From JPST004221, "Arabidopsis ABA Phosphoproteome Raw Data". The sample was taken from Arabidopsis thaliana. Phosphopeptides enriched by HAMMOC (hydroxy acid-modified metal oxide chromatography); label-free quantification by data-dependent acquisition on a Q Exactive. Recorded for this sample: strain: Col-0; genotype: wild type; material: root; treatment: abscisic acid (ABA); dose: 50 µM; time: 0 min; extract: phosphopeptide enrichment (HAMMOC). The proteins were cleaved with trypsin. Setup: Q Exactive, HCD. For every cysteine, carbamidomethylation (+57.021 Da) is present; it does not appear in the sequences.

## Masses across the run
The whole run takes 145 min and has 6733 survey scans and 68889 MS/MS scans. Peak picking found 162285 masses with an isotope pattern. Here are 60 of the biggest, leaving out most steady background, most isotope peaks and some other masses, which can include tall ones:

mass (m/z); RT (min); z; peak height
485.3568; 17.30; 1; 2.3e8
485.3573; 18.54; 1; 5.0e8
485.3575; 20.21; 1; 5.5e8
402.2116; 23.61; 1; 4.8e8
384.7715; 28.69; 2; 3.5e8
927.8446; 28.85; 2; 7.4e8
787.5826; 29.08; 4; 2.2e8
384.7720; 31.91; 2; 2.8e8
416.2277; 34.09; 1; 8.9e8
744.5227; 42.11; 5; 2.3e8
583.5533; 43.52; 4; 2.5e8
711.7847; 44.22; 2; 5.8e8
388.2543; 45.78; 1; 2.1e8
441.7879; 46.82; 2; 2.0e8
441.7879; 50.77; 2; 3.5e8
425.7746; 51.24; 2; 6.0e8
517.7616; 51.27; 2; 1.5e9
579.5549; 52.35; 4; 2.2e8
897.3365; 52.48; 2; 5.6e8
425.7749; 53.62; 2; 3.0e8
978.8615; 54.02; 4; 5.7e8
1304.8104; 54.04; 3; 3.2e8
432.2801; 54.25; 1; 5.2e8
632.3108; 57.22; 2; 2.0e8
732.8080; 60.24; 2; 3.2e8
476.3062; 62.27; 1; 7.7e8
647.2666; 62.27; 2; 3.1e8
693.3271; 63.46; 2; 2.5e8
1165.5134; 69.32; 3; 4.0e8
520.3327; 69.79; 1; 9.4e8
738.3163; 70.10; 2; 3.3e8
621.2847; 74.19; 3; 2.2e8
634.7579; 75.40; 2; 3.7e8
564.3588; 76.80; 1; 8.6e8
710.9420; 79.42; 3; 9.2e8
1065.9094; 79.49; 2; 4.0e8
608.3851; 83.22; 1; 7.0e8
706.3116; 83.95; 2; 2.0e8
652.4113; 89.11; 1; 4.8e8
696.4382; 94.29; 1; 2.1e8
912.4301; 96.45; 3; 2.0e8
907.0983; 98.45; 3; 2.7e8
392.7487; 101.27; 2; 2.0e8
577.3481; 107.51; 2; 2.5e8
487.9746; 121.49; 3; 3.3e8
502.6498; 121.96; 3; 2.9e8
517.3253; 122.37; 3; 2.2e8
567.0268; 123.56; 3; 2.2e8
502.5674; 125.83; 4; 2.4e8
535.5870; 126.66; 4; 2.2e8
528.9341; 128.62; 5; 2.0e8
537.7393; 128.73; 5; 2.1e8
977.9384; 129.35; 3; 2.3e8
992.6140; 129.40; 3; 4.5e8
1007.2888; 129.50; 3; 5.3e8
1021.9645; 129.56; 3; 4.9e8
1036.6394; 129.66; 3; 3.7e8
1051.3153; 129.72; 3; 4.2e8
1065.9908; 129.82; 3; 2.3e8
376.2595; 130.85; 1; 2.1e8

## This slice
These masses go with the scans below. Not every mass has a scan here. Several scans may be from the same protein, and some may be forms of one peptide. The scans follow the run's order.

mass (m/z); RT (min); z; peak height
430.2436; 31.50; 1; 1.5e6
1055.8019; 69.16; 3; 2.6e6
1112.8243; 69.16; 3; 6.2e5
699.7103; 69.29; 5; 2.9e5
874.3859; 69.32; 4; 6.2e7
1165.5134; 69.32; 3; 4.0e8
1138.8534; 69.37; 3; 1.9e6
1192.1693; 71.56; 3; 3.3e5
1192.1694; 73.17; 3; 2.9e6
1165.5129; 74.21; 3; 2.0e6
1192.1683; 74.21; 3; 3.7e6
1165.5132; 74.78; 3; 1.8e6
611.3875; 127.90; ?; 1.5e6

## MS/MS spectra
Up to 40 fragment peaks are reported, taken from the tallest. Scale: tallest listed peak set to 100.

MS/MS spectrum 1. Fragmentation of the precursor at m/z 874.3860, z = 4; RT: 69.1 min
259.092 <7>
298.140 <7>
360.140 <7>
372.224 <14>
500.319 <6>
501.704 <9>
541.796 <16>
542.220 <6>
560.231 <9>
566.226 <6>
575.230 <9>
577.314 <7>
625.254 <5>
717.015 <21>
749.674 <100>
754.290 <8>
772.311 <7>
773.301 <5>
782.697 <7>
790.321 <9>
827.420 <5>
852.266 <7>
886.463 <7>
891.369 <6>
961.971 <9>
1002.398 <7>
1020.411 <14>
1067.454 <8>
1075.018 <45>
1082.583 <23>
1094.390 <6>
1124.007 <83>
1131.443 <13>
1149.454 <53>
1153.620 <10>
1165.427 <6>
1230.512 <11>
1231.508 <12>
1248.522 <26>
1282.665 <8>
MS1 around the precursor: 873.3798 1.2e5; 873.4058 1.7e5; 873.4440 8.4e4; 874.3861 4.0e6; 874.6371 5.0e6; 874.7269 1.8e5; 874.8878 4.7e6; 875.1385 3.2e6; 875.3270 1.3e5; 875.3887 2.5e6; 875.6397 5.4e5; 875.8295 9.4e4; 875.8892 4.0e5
Matched peaks: 372.22: y3 +PQK | 500.32: y4 +K | 886.46: y7 +QEE | 1082.58: y9 +PV | 541.80: y9++ | 1153.62: y10 +A | 577.31: y10++ | 1282.67: y11 +E | 827.42: y14++ +EEI | 1124.01: y19++ | 749.67: y19+++ | 782.70: y20+++ +V | 560.23: b6 | 790.32: b8 +TE | 891.37: b9 +T | 1020.41: b10 +E | 1149.45: b11 +E | 1248.52: b12 +V | 961.97: y17-H3PO4++ | 1075.02: y19-H3PO4++ | 542.22: b6-H2O | 772.31: b8-H2O | 773.30: b8-NH3 | 1002.40: b10-H2O | 1131.44: b11-H2O | 1230.51: b12-H2O | 259.09: internal EE | 298.14: internal PEA | 360.14: internal ETE | 1231.51: b12-H2O iso1
Rank 1: TGGNTETETEEVPEAS(ph)EEEIEAPVQEEKPQK - probable

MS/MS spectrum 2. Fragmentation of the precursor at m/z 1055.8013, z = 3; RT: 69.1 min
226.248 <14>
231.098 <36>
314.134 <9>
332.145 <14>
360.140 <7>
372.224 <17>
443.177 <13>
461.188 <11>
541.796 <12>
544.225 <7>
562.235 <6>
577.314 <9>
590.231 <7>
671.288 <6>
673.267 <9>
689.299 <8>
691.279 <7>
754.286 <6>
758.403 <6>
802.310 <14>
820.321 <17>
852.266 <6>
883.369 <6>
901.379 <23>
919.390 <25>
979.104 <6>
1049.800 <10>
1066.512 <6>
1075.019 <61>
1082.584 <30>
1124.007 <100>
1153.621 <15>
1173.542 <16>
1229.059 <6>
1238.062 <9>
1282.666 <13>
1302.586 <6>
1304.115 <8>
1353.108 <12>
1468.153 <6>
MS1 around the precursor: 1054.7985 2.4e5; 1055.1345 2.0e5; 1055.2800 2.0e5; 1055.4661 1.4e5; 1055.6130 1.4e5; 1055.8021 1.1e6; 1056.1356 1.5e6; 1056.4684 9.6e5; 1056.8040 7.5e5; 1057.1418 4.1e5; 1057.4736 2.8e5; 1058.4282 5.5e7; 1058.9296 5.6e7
Compared with scan 1, the neutral mass is about 329.13 Da lighter. The peaks in common include that scan's y3, y9, y9++, y10, y10++, y11 and y19++. Moved by the same mass: scan 1's b6 to 231.10 (b2 here), b8 to 461.19 (b4 here), b9 to 562.24 (b5 here), b10 to 691.28 (b6 here), b11 to 820.32 (b7 here).
Matched peaks: 372.22: y3 +PQK | 758.40: y6 +EEK | 1082.58: y9 +PVQ | 541.80: y9++ | 1153.62: y10 +A | 577.31: y10++ | 1282.67: y11 +E | 1124.01: y19++ | 1173.54: y20++ +V | 1238.06: y21++ +E | 1302.59: y22++ +E | 1353.11: y23++ +T | 1468.15: y25++ +TE | 979.10: y25+++ | 231.10: b2 +TE | 332.15: b3 +T | 461.19: b4 +E | 562.24: b5 +T | 691.28: b6 +E | 820.32: b7 +E | 919.39: b8 +V | 1075.02: y19-H3PO4++ | 1229.06: y21-H2O++ | 1304.12: y23-H3PO4++ | 314.13: b3-H2O | 443.18: b4-H2O | 544.23: b5-H2O | 673.27: b6-H2O | 802.31: b7-H2O | 901.38: b8-H2O | 1049.80: precursor-H2O+++ | 360.14: internal ETE
Rank 1: TETETEEVPEAS(ph)EEEIEAPVQEEKPQK - probable

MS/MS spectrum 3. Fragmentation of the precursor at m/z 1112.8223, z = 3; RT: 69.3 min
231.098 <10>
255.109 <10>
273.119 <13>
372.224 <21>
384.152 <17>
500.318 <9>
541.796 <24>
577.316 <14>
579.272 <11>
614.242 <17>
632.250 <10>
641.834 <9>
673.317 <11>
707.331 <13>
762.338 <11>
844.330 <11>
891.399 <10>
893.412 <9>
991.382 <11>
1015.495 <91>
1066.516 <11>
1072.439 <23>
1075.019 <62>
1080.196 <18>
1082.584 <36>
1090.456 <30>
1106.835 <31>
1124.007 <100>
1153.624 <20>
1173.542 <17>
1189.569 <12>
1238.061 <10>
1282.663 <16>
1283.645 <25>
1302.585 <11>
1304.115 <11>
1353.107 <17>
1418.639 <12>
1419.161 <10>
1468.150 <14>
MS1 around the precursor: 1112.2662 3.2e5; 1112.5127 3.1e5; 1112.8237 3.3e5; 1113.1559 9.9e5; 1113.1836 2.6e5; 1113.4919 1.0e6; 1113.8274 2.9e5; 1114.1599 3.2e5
Relative to scan 1, this peptide measures about 158.07 Da lighter. Recurring here: scan 1's y3, y4, y9, y9++, y10, y10++, y11 and y19++. Moved by the same mass: scan 1's b8 to 632.25 (b6 here), b11 to 991.38 (b9 here), b12 to 1090.46 (b10 here).
Matched peaks: 372.22: y3 +PQK | 500.32: y4 +K | 1082.58: y9 | 541.80: y9++ | 1153.62: y10 +A | 577.32: y10++ | 1282.66: y11 +E | 641.83: y11++ | 1124.01: y19++ | 1173.54: y20++ +V | 1238.06: y21++ +E | 1302.59: y22++ +E | 1353.11: y23++ +T | 1468.15: y25++ +TE | 273.12: b3 +GNT | 632.25: b6 +ETE | 991.38: b9 +TEE | 1090.46: b10 +V | 1075.02: y19-H3PO4++ | 1304.12: y23-H3PO4++ | 1419.16: y25-H3PO4++ | 255.11: b3-H2O | 384.15: b4-H2O | 614.24: b6-H2O | 844.33: b8-H2O | 1072.44: b10-H2O | 231.10: internal TE
Rank 1: GNTETETEEVPEAS(ph)EEEIEAPVQEEKPQK - probable

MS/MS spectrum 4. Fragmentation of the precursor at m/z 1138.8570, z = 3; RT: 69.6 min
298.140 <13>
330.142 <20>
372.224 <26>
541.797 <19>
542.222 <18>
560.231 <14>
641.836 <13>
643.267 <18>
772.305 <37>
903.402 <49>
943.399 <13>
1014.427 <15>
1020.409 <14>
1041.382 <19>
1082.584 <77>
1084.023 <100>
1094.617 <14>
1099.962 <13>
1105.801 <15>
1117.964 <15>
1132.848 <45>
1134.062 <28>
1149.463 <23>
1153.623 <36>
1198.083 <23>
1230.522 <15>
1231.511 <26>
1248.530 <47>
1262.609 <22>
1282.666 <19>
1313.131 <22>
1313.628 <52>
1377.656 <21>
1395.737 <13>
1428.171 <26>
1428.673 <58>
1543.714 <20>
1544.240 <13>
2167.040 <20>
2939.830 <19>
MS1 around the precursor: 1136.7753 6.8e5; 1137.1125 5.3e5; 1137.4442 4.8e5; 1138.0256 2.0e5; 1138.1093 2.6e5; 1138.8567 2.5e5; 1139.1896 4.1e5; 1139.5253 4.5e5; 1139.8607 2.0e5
Relative to scan 1, the neutral mass is about 79.97 Da lighter. Shared peaks include that scan's b10, b11, b12, y3, y9, y9++, y10 and y11. Shifted by that mass, divided by the ion's charge: scan 1's y19++ to 1084.02.
Matched peaks: 372.22: y3 +PQK | 1082.58: y9 | 541.80: y9++ | 1153.62: y10 +A | 1282.67: y11 +E | 641.84: y11++ | 1395.74: y12 +I | 2167.04: y19 | 1084.02: y19++ | 1198.08: y21++ +EV | 1262.61: y22++ +E | 1313.13: y23++ +T | 1377.66: y24++ +E | 1428.17: y25++ +T | 330.14: b4 | 560.23: b6 +TE | 1020.41: b10 | 1149.46: b11 +E | 1248.53: b12 +V | 542.22: b6-H2O | 643.27: b7-H2O | 772.31: b8-H2O | 1230.52: b12-H2O | 1231.51: b12-NH3 | 1132.85: precursor-H2O+++ | 298.14: internal PEA | 1313.63: y23++ iso1 | 1428.67: y25++ iso1
Rank 1: TGGNTETETEEVPEASEEEIEAPVQEEKPQK - probable

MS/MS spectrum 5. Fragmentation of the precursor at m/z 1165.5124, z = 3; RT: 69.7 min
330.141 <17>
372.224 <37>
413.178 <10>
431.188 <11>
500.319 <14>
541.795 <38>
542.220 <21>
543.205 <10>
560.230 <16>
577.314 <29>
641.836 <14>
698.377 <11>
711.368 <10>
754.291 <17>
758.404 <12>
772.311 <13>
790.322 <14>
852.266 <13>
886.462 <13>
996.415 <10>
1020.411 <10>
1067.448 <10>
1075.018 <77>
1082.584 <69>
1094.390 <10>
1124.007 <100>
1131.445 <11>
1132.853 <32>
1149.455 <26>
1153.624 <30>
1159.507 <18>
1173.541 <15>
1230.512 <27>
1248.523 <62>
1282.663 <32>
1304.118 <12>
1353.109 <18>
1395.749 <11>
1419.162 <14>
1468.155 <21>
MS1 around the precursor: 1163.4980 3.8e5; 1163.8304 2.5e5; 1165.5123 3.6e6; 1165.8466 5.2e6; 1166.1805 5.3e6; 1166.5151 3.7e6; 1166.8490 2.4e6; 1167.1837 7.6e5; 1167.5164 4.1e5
The same neutral mass as scan 1, in a different charge state. The peaks in common include scan 1's y4, y7, y9, y9++, y10, y10++, y11 and y19++.
Matched peaks: 372.22: y3 +PQK | 500.32: y4 +K | 758.40: y6 +EE | 886.46: y7 +Q | 1082.58: y9 +PV | 541.80: y9++ | 1153.62: y10 +A | 577.31: y10++ | 1282.66: y11 +E | 641.84: y11++ | 1395.75: y12 +I | 698.38: y12++ | 1124.01: y19++ | 1173.54: y20++ +V | 1353.11: y23++ +TEE | 1468.16: y25++ +TE | 330.14: b4 | 431.19: b5 +T | 560.23: b6 +E | 790.32: b8 +TE | 1020.41: b10 +TE | 1149.46: b11 +E | 1248.52: b12 +V | 1075.02: y19-H3PO4++ | 1304.12: y23-H3PO4++ | 1419.16: y25-H3PO4++ | 413.18: b5-H2O | 542.22: b6-H2O | 543.21: b6-NH3 | 772.31: b8-H2O | 1131.45: b11-H2O | 1230.51: b12-H2O | 1132.85: precursor-H3PO4+++ | 1159.51: precursor-H2O+++ | 711.37: internal PVQEEK
Rank 1: TGGNTETETEEVPEAS(ph)EEEIEAPVQEEKPQK - confident

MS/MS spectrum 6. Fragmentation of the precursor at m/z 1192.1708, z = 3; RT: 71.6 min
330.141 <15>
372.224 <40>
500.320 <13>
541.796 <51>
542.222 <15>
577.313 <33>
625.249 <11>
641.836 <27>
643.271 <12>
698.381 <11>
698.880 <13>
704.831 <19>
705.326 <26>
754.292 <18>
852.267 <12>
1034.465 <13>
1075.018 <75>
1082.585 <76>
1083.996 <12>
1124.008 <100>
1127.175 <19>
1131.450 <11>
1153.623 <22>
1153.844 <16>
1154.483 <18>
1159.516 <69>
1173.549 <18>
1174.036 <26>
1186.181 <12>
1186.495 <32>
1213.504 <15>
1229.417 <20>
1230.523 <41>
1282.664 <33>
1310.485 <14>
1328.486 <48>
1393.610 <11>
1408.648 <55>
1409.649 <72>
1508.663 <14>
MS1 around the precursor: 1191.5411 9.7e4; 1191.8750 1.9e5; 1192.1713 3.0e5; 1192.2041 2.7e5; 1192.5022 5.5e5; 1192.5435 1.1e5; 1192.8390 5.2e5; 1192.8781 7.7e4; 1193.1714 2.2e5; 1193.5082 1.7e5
Matched peaks: 372.22: y3 +PQK | 500.32: y4 +K | 1082.59: y9 | 541.80: y9++ | 1153.62: y10 +A | 577.31: y10++ | 1282.66: y11 +E | 641.84: y11++ | 698.38: y12++ +I | 1124.01: y19++ | 1173.55: y20++ +V | 330.14: b4 | 1229.42: b11 | 1328.49: b12 +V | 1075.02: y19-H3PO4++ | 542.22: b6-H2O | 643.27: b7-H2O | 1131.45: b11-H3PO4 | 1230.52: b12-H3PO4 | 1310.49: b12-H2O | 1159.52: precursor-H3PO4+++ | 1186.50: precursor-NH3+++ | 698.88: y12++ iso1
Rank 1: TGGNTETET(ph)EEVPEAS(ph)EEEIEAPVQEEKPQK - possible; alternatively TGGNT(ph)ETETEEVPEAS(ph)EEEIEAPVQEEKPQK - unlikely; alternatively TGGNTET(ph)ETEEVPEAS(ph)EEEIEAPVQEEKPQK - unlikely; alternatively T(ph)GGNTETETEEVPEAS(ph)EEEIEAPVQEEKPQK - unlikely
The fragments leave the site open.

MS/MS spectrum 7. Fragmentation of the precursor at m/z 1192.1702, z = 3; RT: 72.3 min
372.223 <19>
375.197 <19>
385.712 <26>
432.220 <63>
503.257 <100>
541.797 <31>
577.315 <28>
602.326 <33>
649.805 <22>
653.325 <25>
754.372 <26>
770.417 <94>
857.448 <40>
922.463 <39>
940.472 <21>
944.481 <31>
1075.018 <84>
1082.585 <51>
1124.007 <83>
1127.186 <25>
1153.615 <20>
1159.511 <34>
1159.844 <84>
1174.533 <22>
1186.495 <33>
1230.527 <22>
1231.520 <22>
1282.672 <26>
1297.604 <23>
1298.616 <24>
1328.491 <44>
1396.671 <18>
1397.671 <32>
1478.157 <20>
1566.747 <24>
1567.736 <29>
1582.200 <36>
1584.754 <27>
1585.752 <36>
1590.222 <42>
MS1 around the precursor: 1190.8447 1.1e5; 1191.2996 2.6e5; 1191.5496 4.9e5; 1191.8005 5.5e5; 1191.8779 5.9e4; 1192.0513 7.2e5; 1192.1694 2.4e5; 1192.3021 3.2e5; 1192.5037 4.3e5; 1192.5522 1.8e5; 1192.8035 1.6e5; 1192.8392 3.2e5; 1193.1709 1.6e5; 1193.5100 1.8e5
Matched peaks: 372.22: y3 +PQK | 1082.59: y9 | 541.80: y9++ | 1153.62: y10 +A | 577.32: y10++ | 1282.67: y11 +E | 1124.01: y19++ | 1328.49: b12 | 1075.02: y19-H3PO4++ | 1159.51: precursor-H3PO4+++ | 1186.50: precursor-NH3+++ | 1159.84: precursor-H3PO4+++ iso1
Rank 1: T(ph)GGNTETETEEVPEAS(ph)EEEIEAPVQEEKPQK - unlikely; alternatively TGGNT(ph)ETETEEVPEAS(ph)EEEIEAPVQEEKPQK - unlikely; alternatively TGGNTET(ph)ETEEVPEAS(ph)EEEIEAPVQEEKPQK - unlikely; alternatively TGGNTETET(ph)EEVPEAS(ph)EEEIEAPVQEEKPQK - unlikely
The fragments leave the site open.

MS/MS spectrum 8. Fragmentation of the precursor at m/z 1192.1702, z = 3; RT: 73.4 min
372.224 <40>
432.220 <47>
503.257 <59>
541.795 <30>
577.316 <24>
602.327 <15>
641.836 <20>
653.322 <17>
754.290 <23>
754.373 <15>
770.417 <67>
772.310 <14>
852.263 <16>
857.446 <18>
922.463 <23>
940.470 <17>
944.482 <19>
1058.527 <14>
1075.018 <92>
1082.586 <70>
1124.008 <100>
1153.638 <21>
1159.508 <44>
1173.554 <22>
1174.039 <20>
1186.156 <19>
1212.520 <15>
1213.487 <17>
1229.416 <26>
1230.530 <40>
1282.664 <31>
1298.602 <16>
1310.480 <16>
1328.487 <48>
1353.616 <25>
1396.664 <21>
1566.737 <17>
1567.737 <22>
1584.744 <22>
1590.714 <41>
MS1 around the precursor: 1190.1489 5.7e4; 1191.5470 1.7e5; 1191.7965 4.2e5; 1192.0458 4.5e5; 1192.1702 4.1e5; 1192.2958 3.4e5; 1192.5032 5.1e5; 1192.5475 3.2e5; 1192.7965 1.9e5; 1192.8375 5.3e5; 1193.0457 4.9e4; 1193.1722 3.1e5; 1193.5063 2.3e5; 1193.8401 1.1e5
Matched peaks: 372.22: y3 +PQK | 1082.59: y9 | 541.80: y9++ | 577.32: y10++ +A | 1282.66: y11 +E | 641.84: y11++ | 1124.01: y19++ | 1229.42: b11 | 1328.49: b12 +V | 1075.02: y19-H3PO4++ | 772.31: b8-H3PO4 | 1310.48: b12-H2O | 1159.51: precursor-H3PO4+++ | 1186.16: precursor-H2O+++
Rank 1: TGGNT(ph)ETETEEVPEAS(ph)EEEIEAPVQEEKPQK - unlikely; alternatively T(ph)GGNTETETEEVPEAS(ph)EEEIEAPVQEEKPQK - unlikely; alternatively TGGNTET(ph)ETEEVPEAS(ph)EEEIEAPVQEEKPQK - unlikely; alternatively TGGNTETET(ph)EEVPEAS(ph)EEEIEAPVQEEKPQK - unlikely
The fragments leave the site open.

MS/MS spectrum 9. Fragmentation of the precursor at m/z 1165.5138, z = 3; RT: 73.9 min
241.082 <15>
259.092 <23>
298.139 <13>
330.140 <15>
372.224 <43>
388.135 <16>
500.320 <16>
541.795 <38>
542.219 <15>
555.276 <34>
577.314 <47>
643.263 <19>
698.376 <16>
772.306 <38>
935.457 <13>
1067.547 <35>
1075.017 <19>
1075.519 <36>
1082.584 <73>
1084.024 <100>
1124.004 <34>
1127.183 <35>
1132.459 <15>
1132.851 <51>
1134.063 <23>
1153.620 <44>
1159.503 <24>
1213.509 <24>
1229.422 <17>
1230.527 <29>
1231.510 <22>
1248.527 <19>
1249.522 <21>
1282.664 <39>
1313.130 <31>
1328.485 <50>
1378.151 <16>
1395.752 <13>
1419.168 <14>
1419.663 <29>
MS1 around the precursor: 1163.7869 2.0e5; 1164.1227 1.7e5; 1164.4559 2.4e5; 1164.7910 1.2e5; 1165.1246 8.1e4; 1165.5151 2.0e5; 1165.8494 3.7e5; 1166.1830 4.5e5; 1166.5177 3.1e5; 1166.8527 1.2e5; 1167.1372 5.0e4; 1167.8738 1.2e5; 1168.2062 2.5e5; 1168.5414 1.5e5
Matched peaks: 372.22: y3 +PQK | 500.32: y4 +K | 1082.58: y9 | 541.80: y9++ | 1153.62: y10 +A | 577.31: y10++ | 1282.66: y11 +E | 1395.75: y12 +I | 698.38: y12++ | 935.46: y16++ | 1084.02: y19++ +PEA | 1313.13: y23++ | 330.14: b4 | 1229.42: b11 | 1328.49: b12 +V | 1075.02: y19-H2O++ | 1075.52: y19-NH3++ | 1419.17: y25-H3PO4++ | 542.22: b6-H2O | 643.26: b7-H3PO4 | 772.31: b8-H3PO4 | 1132.85: precursor-H3PO4+++ | 1159.50: precursor-H2O+++ | 241.08: internal EE-H2O | 259.09: internal EE | 298.14: internal PEA | 388.14: internal EEE | 1419.66: y25-H3PO4++ iso1
Rank 1: TGGNTET(ph)ETEEVPEASEEEIEAPVQEEKPQK - possible; alternatively TGGNT(ph)ETETEEVPEASEEEIEAPVQEEKPQK - unlikely; alternatively TGGNTETET(ph)EEVPEASEEEIEAPVQEEKPQK - unlikely; alternatively TGGNTETETEEVPEAS(ph)EEEIEAPVQEEKPQK - unlikely
The fragments leave the site open.

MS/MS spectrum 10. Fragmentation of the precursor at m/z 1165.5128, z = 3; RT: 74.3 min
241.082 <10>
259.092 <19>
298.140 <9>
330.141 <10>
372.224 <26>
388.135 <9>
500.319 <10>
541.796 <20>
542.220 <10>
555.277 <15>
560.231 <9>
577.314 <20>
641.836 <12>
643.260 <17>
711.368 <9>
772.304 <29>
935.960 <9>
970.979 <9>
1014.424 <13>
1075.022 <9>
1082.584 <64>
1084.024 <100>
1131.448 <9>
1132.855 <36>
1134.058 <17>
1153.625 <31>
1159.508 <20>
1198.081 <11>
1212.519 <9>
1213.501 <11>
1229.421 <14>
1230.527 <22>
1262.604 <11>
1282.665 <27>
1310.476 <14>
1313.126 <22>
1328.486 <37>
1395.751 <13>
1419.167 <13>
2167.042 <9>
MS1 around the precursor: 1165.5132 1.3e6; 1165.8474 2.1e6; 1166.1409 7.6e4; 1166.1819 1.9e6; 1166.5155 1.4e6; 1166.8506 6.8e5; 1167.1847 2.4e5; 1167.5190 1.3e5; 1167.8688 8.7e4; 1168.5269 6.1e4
Same precursor as scan 5, but 5 min later. A modification may sit on another residue here, which would move the fragments between the two sites. Recurring here: scan 5's y4, y9, y9++, y10, y10++, y11, y11++ and y12.
Matched peaks: 372.22: y3 +PQK | 500.32: y4 +K | 1082.58: y9 | 541.80: y9++ | 1153.63: y10 +A | 577.31: y10++ | 1282.67: y11 +E | 641.84: y11++ | 1395.75: y12 +I | 970.98: y17++ | 2167.04: y19 +PE | 1084.02: y19++ | 1198.08: y21++ +EV | 1262.60: y22++ +E | 1313.13: y23++ +T | 330.14: b4 | 560.23: b6 +TE | 1229.42: b11 | 1328.49: b12 +V | 1075.02: y19-H2O++ | 1419.17: y25-H3PO4++ | 542.22: b6-H2O | 772.30: b8-H3PO4 | 1131.45: b11-H3PO4 | 1310.48: b12-H2O | 1132.86: precursor-H3PO4+++ | 1159.51: precursor-H2O+++ | 241.08: internal EE-H2O | 259.09: internal EE | 298.14: internal PEA | 388.14: internal EEE | 643.26: internal PEASEE | 711.37: internal PVQEEK
Rank 1: TGGNTET(ph)ETEEVPEASEEEIEAPVQEEKPQK - probable

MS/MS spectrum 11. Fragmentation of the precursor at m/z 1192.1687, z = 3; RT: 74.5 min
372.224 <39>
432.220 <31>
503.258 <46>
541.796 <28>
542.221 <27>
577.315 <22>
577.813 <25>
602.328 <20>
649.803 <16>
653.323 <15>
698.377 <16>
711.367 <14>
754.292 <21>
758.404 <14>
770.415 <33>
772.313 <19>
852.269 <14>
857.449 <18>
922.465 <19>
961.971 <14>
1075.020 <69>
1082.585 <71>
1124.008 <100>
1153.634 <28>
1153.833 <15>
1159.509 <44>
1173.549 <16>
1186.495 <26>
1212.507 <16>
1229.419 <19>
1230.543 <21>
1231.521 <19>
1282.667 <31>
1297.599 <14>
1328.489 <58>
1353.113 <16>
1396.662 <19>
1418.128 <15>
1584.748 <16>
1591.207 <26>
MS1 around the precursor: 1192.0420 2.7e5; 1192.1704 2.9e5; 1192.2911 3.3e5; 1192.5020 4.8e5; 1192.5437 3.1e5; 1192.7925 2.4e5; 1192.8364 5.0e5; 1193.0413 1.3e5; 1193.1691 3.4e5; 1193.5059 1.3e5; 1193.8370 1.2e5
Matched peaks: 372.22: y3 +PQK | 758.40: y6 +EEK | 1082.59: y9 +PVQ | 541.80: y9++ | 577.32: y10++ +A | 1282.67: y11 +E | 698.38: y12++ +I | 1124.01: y19++ | 1173.55: y20++ +V | 1353.11: y23++ +TEE | 1229.42: b11 | 1328.49: b12 +V | 961.97: y17-H3PO4++ | 1075.02: y19-H3PO4++ | 542.22: b6-H3PO4 | 772.31: b8-H3PO4 | 1159.51: precursor-H3PO4+++ | 1186.50: precursor-NH3+++ | 711.37: internal PVQEEK | 577.81: y10++ iso1
Rank 1: T(ph)GGNTETETEEVPEAS(ph)EEEIEAPVQEEKPQK - possible; alternatively TGGNT(ph)ETETEEVPEAS(ph)EEEIEAPVQEEKPQK - unlikely; alternatively TGGNTET(ph)ETEEVPEAS(ph)EEEIEAPVQEEKPQK - unlikely
The fragments leave the site open.

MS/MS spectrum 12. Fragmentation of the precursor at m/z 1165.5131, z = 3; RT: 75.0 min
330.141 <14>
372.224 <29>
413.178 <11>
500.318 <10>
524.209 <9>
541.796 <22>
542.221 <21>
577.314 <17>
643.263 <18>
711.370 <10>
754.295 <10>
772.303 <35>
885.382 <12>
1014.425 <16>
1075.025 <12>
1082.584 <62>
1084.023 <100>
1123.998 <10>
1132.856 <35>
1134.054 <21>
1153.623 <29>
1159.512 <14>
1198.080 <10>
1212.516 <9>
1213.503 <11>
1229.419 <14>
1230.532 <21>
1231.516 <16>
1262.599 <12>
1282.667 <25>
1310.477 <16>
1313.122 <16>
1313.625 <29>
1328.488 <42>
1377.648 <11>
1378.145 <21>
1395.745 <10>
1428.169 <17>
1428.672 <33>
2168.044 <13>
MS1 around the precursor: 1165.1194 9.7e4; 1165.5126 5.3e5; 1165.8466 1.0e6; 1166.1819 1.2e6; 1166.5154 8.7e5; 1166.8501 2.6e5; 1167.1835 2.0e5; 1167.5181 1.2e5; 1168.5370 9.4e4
Same precursor as scan 10. A modification may sit on another residue here, which would move the fragments between the two sites. Recurring here: scan 10's y10, y10++, y11, y12, y19++, y21++, y22++ and y23++.
Matched peaks: 372.22: y3 +PQK | 500.32: y4 +K | 1082.58: y9 | 541.80: y9++ | 1153.62: y10 +A | 577.31: y10++ | 1282.67: y11 +E | 1395.75: y12 +I | 1084.02: y19++ | 1198.08: y21++ +EV | 1262.60: y22++ +E | 1313.12: y23++ +T | 1377.65: y24++ +E | 1428.17: y25++ +T | 330.14: b4 | 1229.42: b11 | 1328.49: b12 +V | 1075.03: y19-H2O++ | 413.18: b5-H3PO4 | 542.22: b6-H3PO4 | 643.26: b7-H3PO4 | 772.30: b8-H3PO4 | 1310.48: b12-H2O | 1132.86: precursor-H3PO4+++ | 1159.51: precursor-H2O+++ | 711.37: internal PVQEEK | 1313.63: y23++ iso1 | 1378.15: y24++ iso1 | 1428.67: y25++ iso1
Rank 1: TGGNT(ph)ETETEEVPEASEEEIEAPVQEEKPQK - possible; alternatively T(ph)GGNTETETEEVPEASEEEIEAPVQEEKPQK - unlikely
The fragments leave the site open.

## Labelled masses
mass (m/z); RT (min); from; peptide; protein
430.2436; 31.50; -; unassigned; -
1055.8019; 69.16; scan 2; TETETEEVPEAS(ph)EEEIEAPVQEEKPQK; PPI1
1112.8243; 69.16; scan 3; GNTETETEEVPEAS(ph)EEEIEAPVQEEKPQK; PPI1
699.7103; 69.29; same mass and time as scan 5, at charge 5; TGGNTETETEEVPEAS(ph)EEEIEAPVQEEKPQK; PPI1
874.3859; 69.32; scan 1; TGGNTETETEEVPEAS(ph)EEEIEAPVQEEKPQK; PPI1
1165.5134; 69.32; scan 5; TGGNTETETEEVPEAS(ph)EEEIEAPVQEEKPQK; PPI1
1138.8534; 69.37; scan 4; TGGNTETETEEVPEASEEEIEAPVQEEKPQK; PPI1
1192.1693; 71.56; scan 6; TGGNTETET(ph)EEVPEAS(ph)EEEIEAPVQEEKPQK (site uncertain); PPI1
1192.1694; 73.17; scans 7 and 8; TGGNT(ph)ETETEEVPEAS(ph)EEEIEAPVQEEKPQK (only a guess); PPI1, if the peptide is right
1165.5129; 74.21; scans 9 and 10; TGGNTET(ph)ETEEVPEASEEEIEAPVQEEKPQK; PPI1
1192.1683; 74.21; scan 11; T(ph)GGNTETETEEVPEAS(ph)EEEIEAPVQEEKPQK (site uncertain); PPI1
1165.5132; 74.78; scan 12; TGGNT(ph)ETETEEVPEASEEEIEAPVQEEKPQK (site uncertain); PPI1
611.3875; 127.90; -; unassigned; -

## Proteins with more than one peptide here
- Scans 1, 2, 3, 4, 5, 6, 9, 10, 11 and 12: 3 peptides of Proton pump-interactor 1 (PPI1, O23144). These scans cover residues 525-555 of its 612 residues. Scans 7 and 8 may belong here too.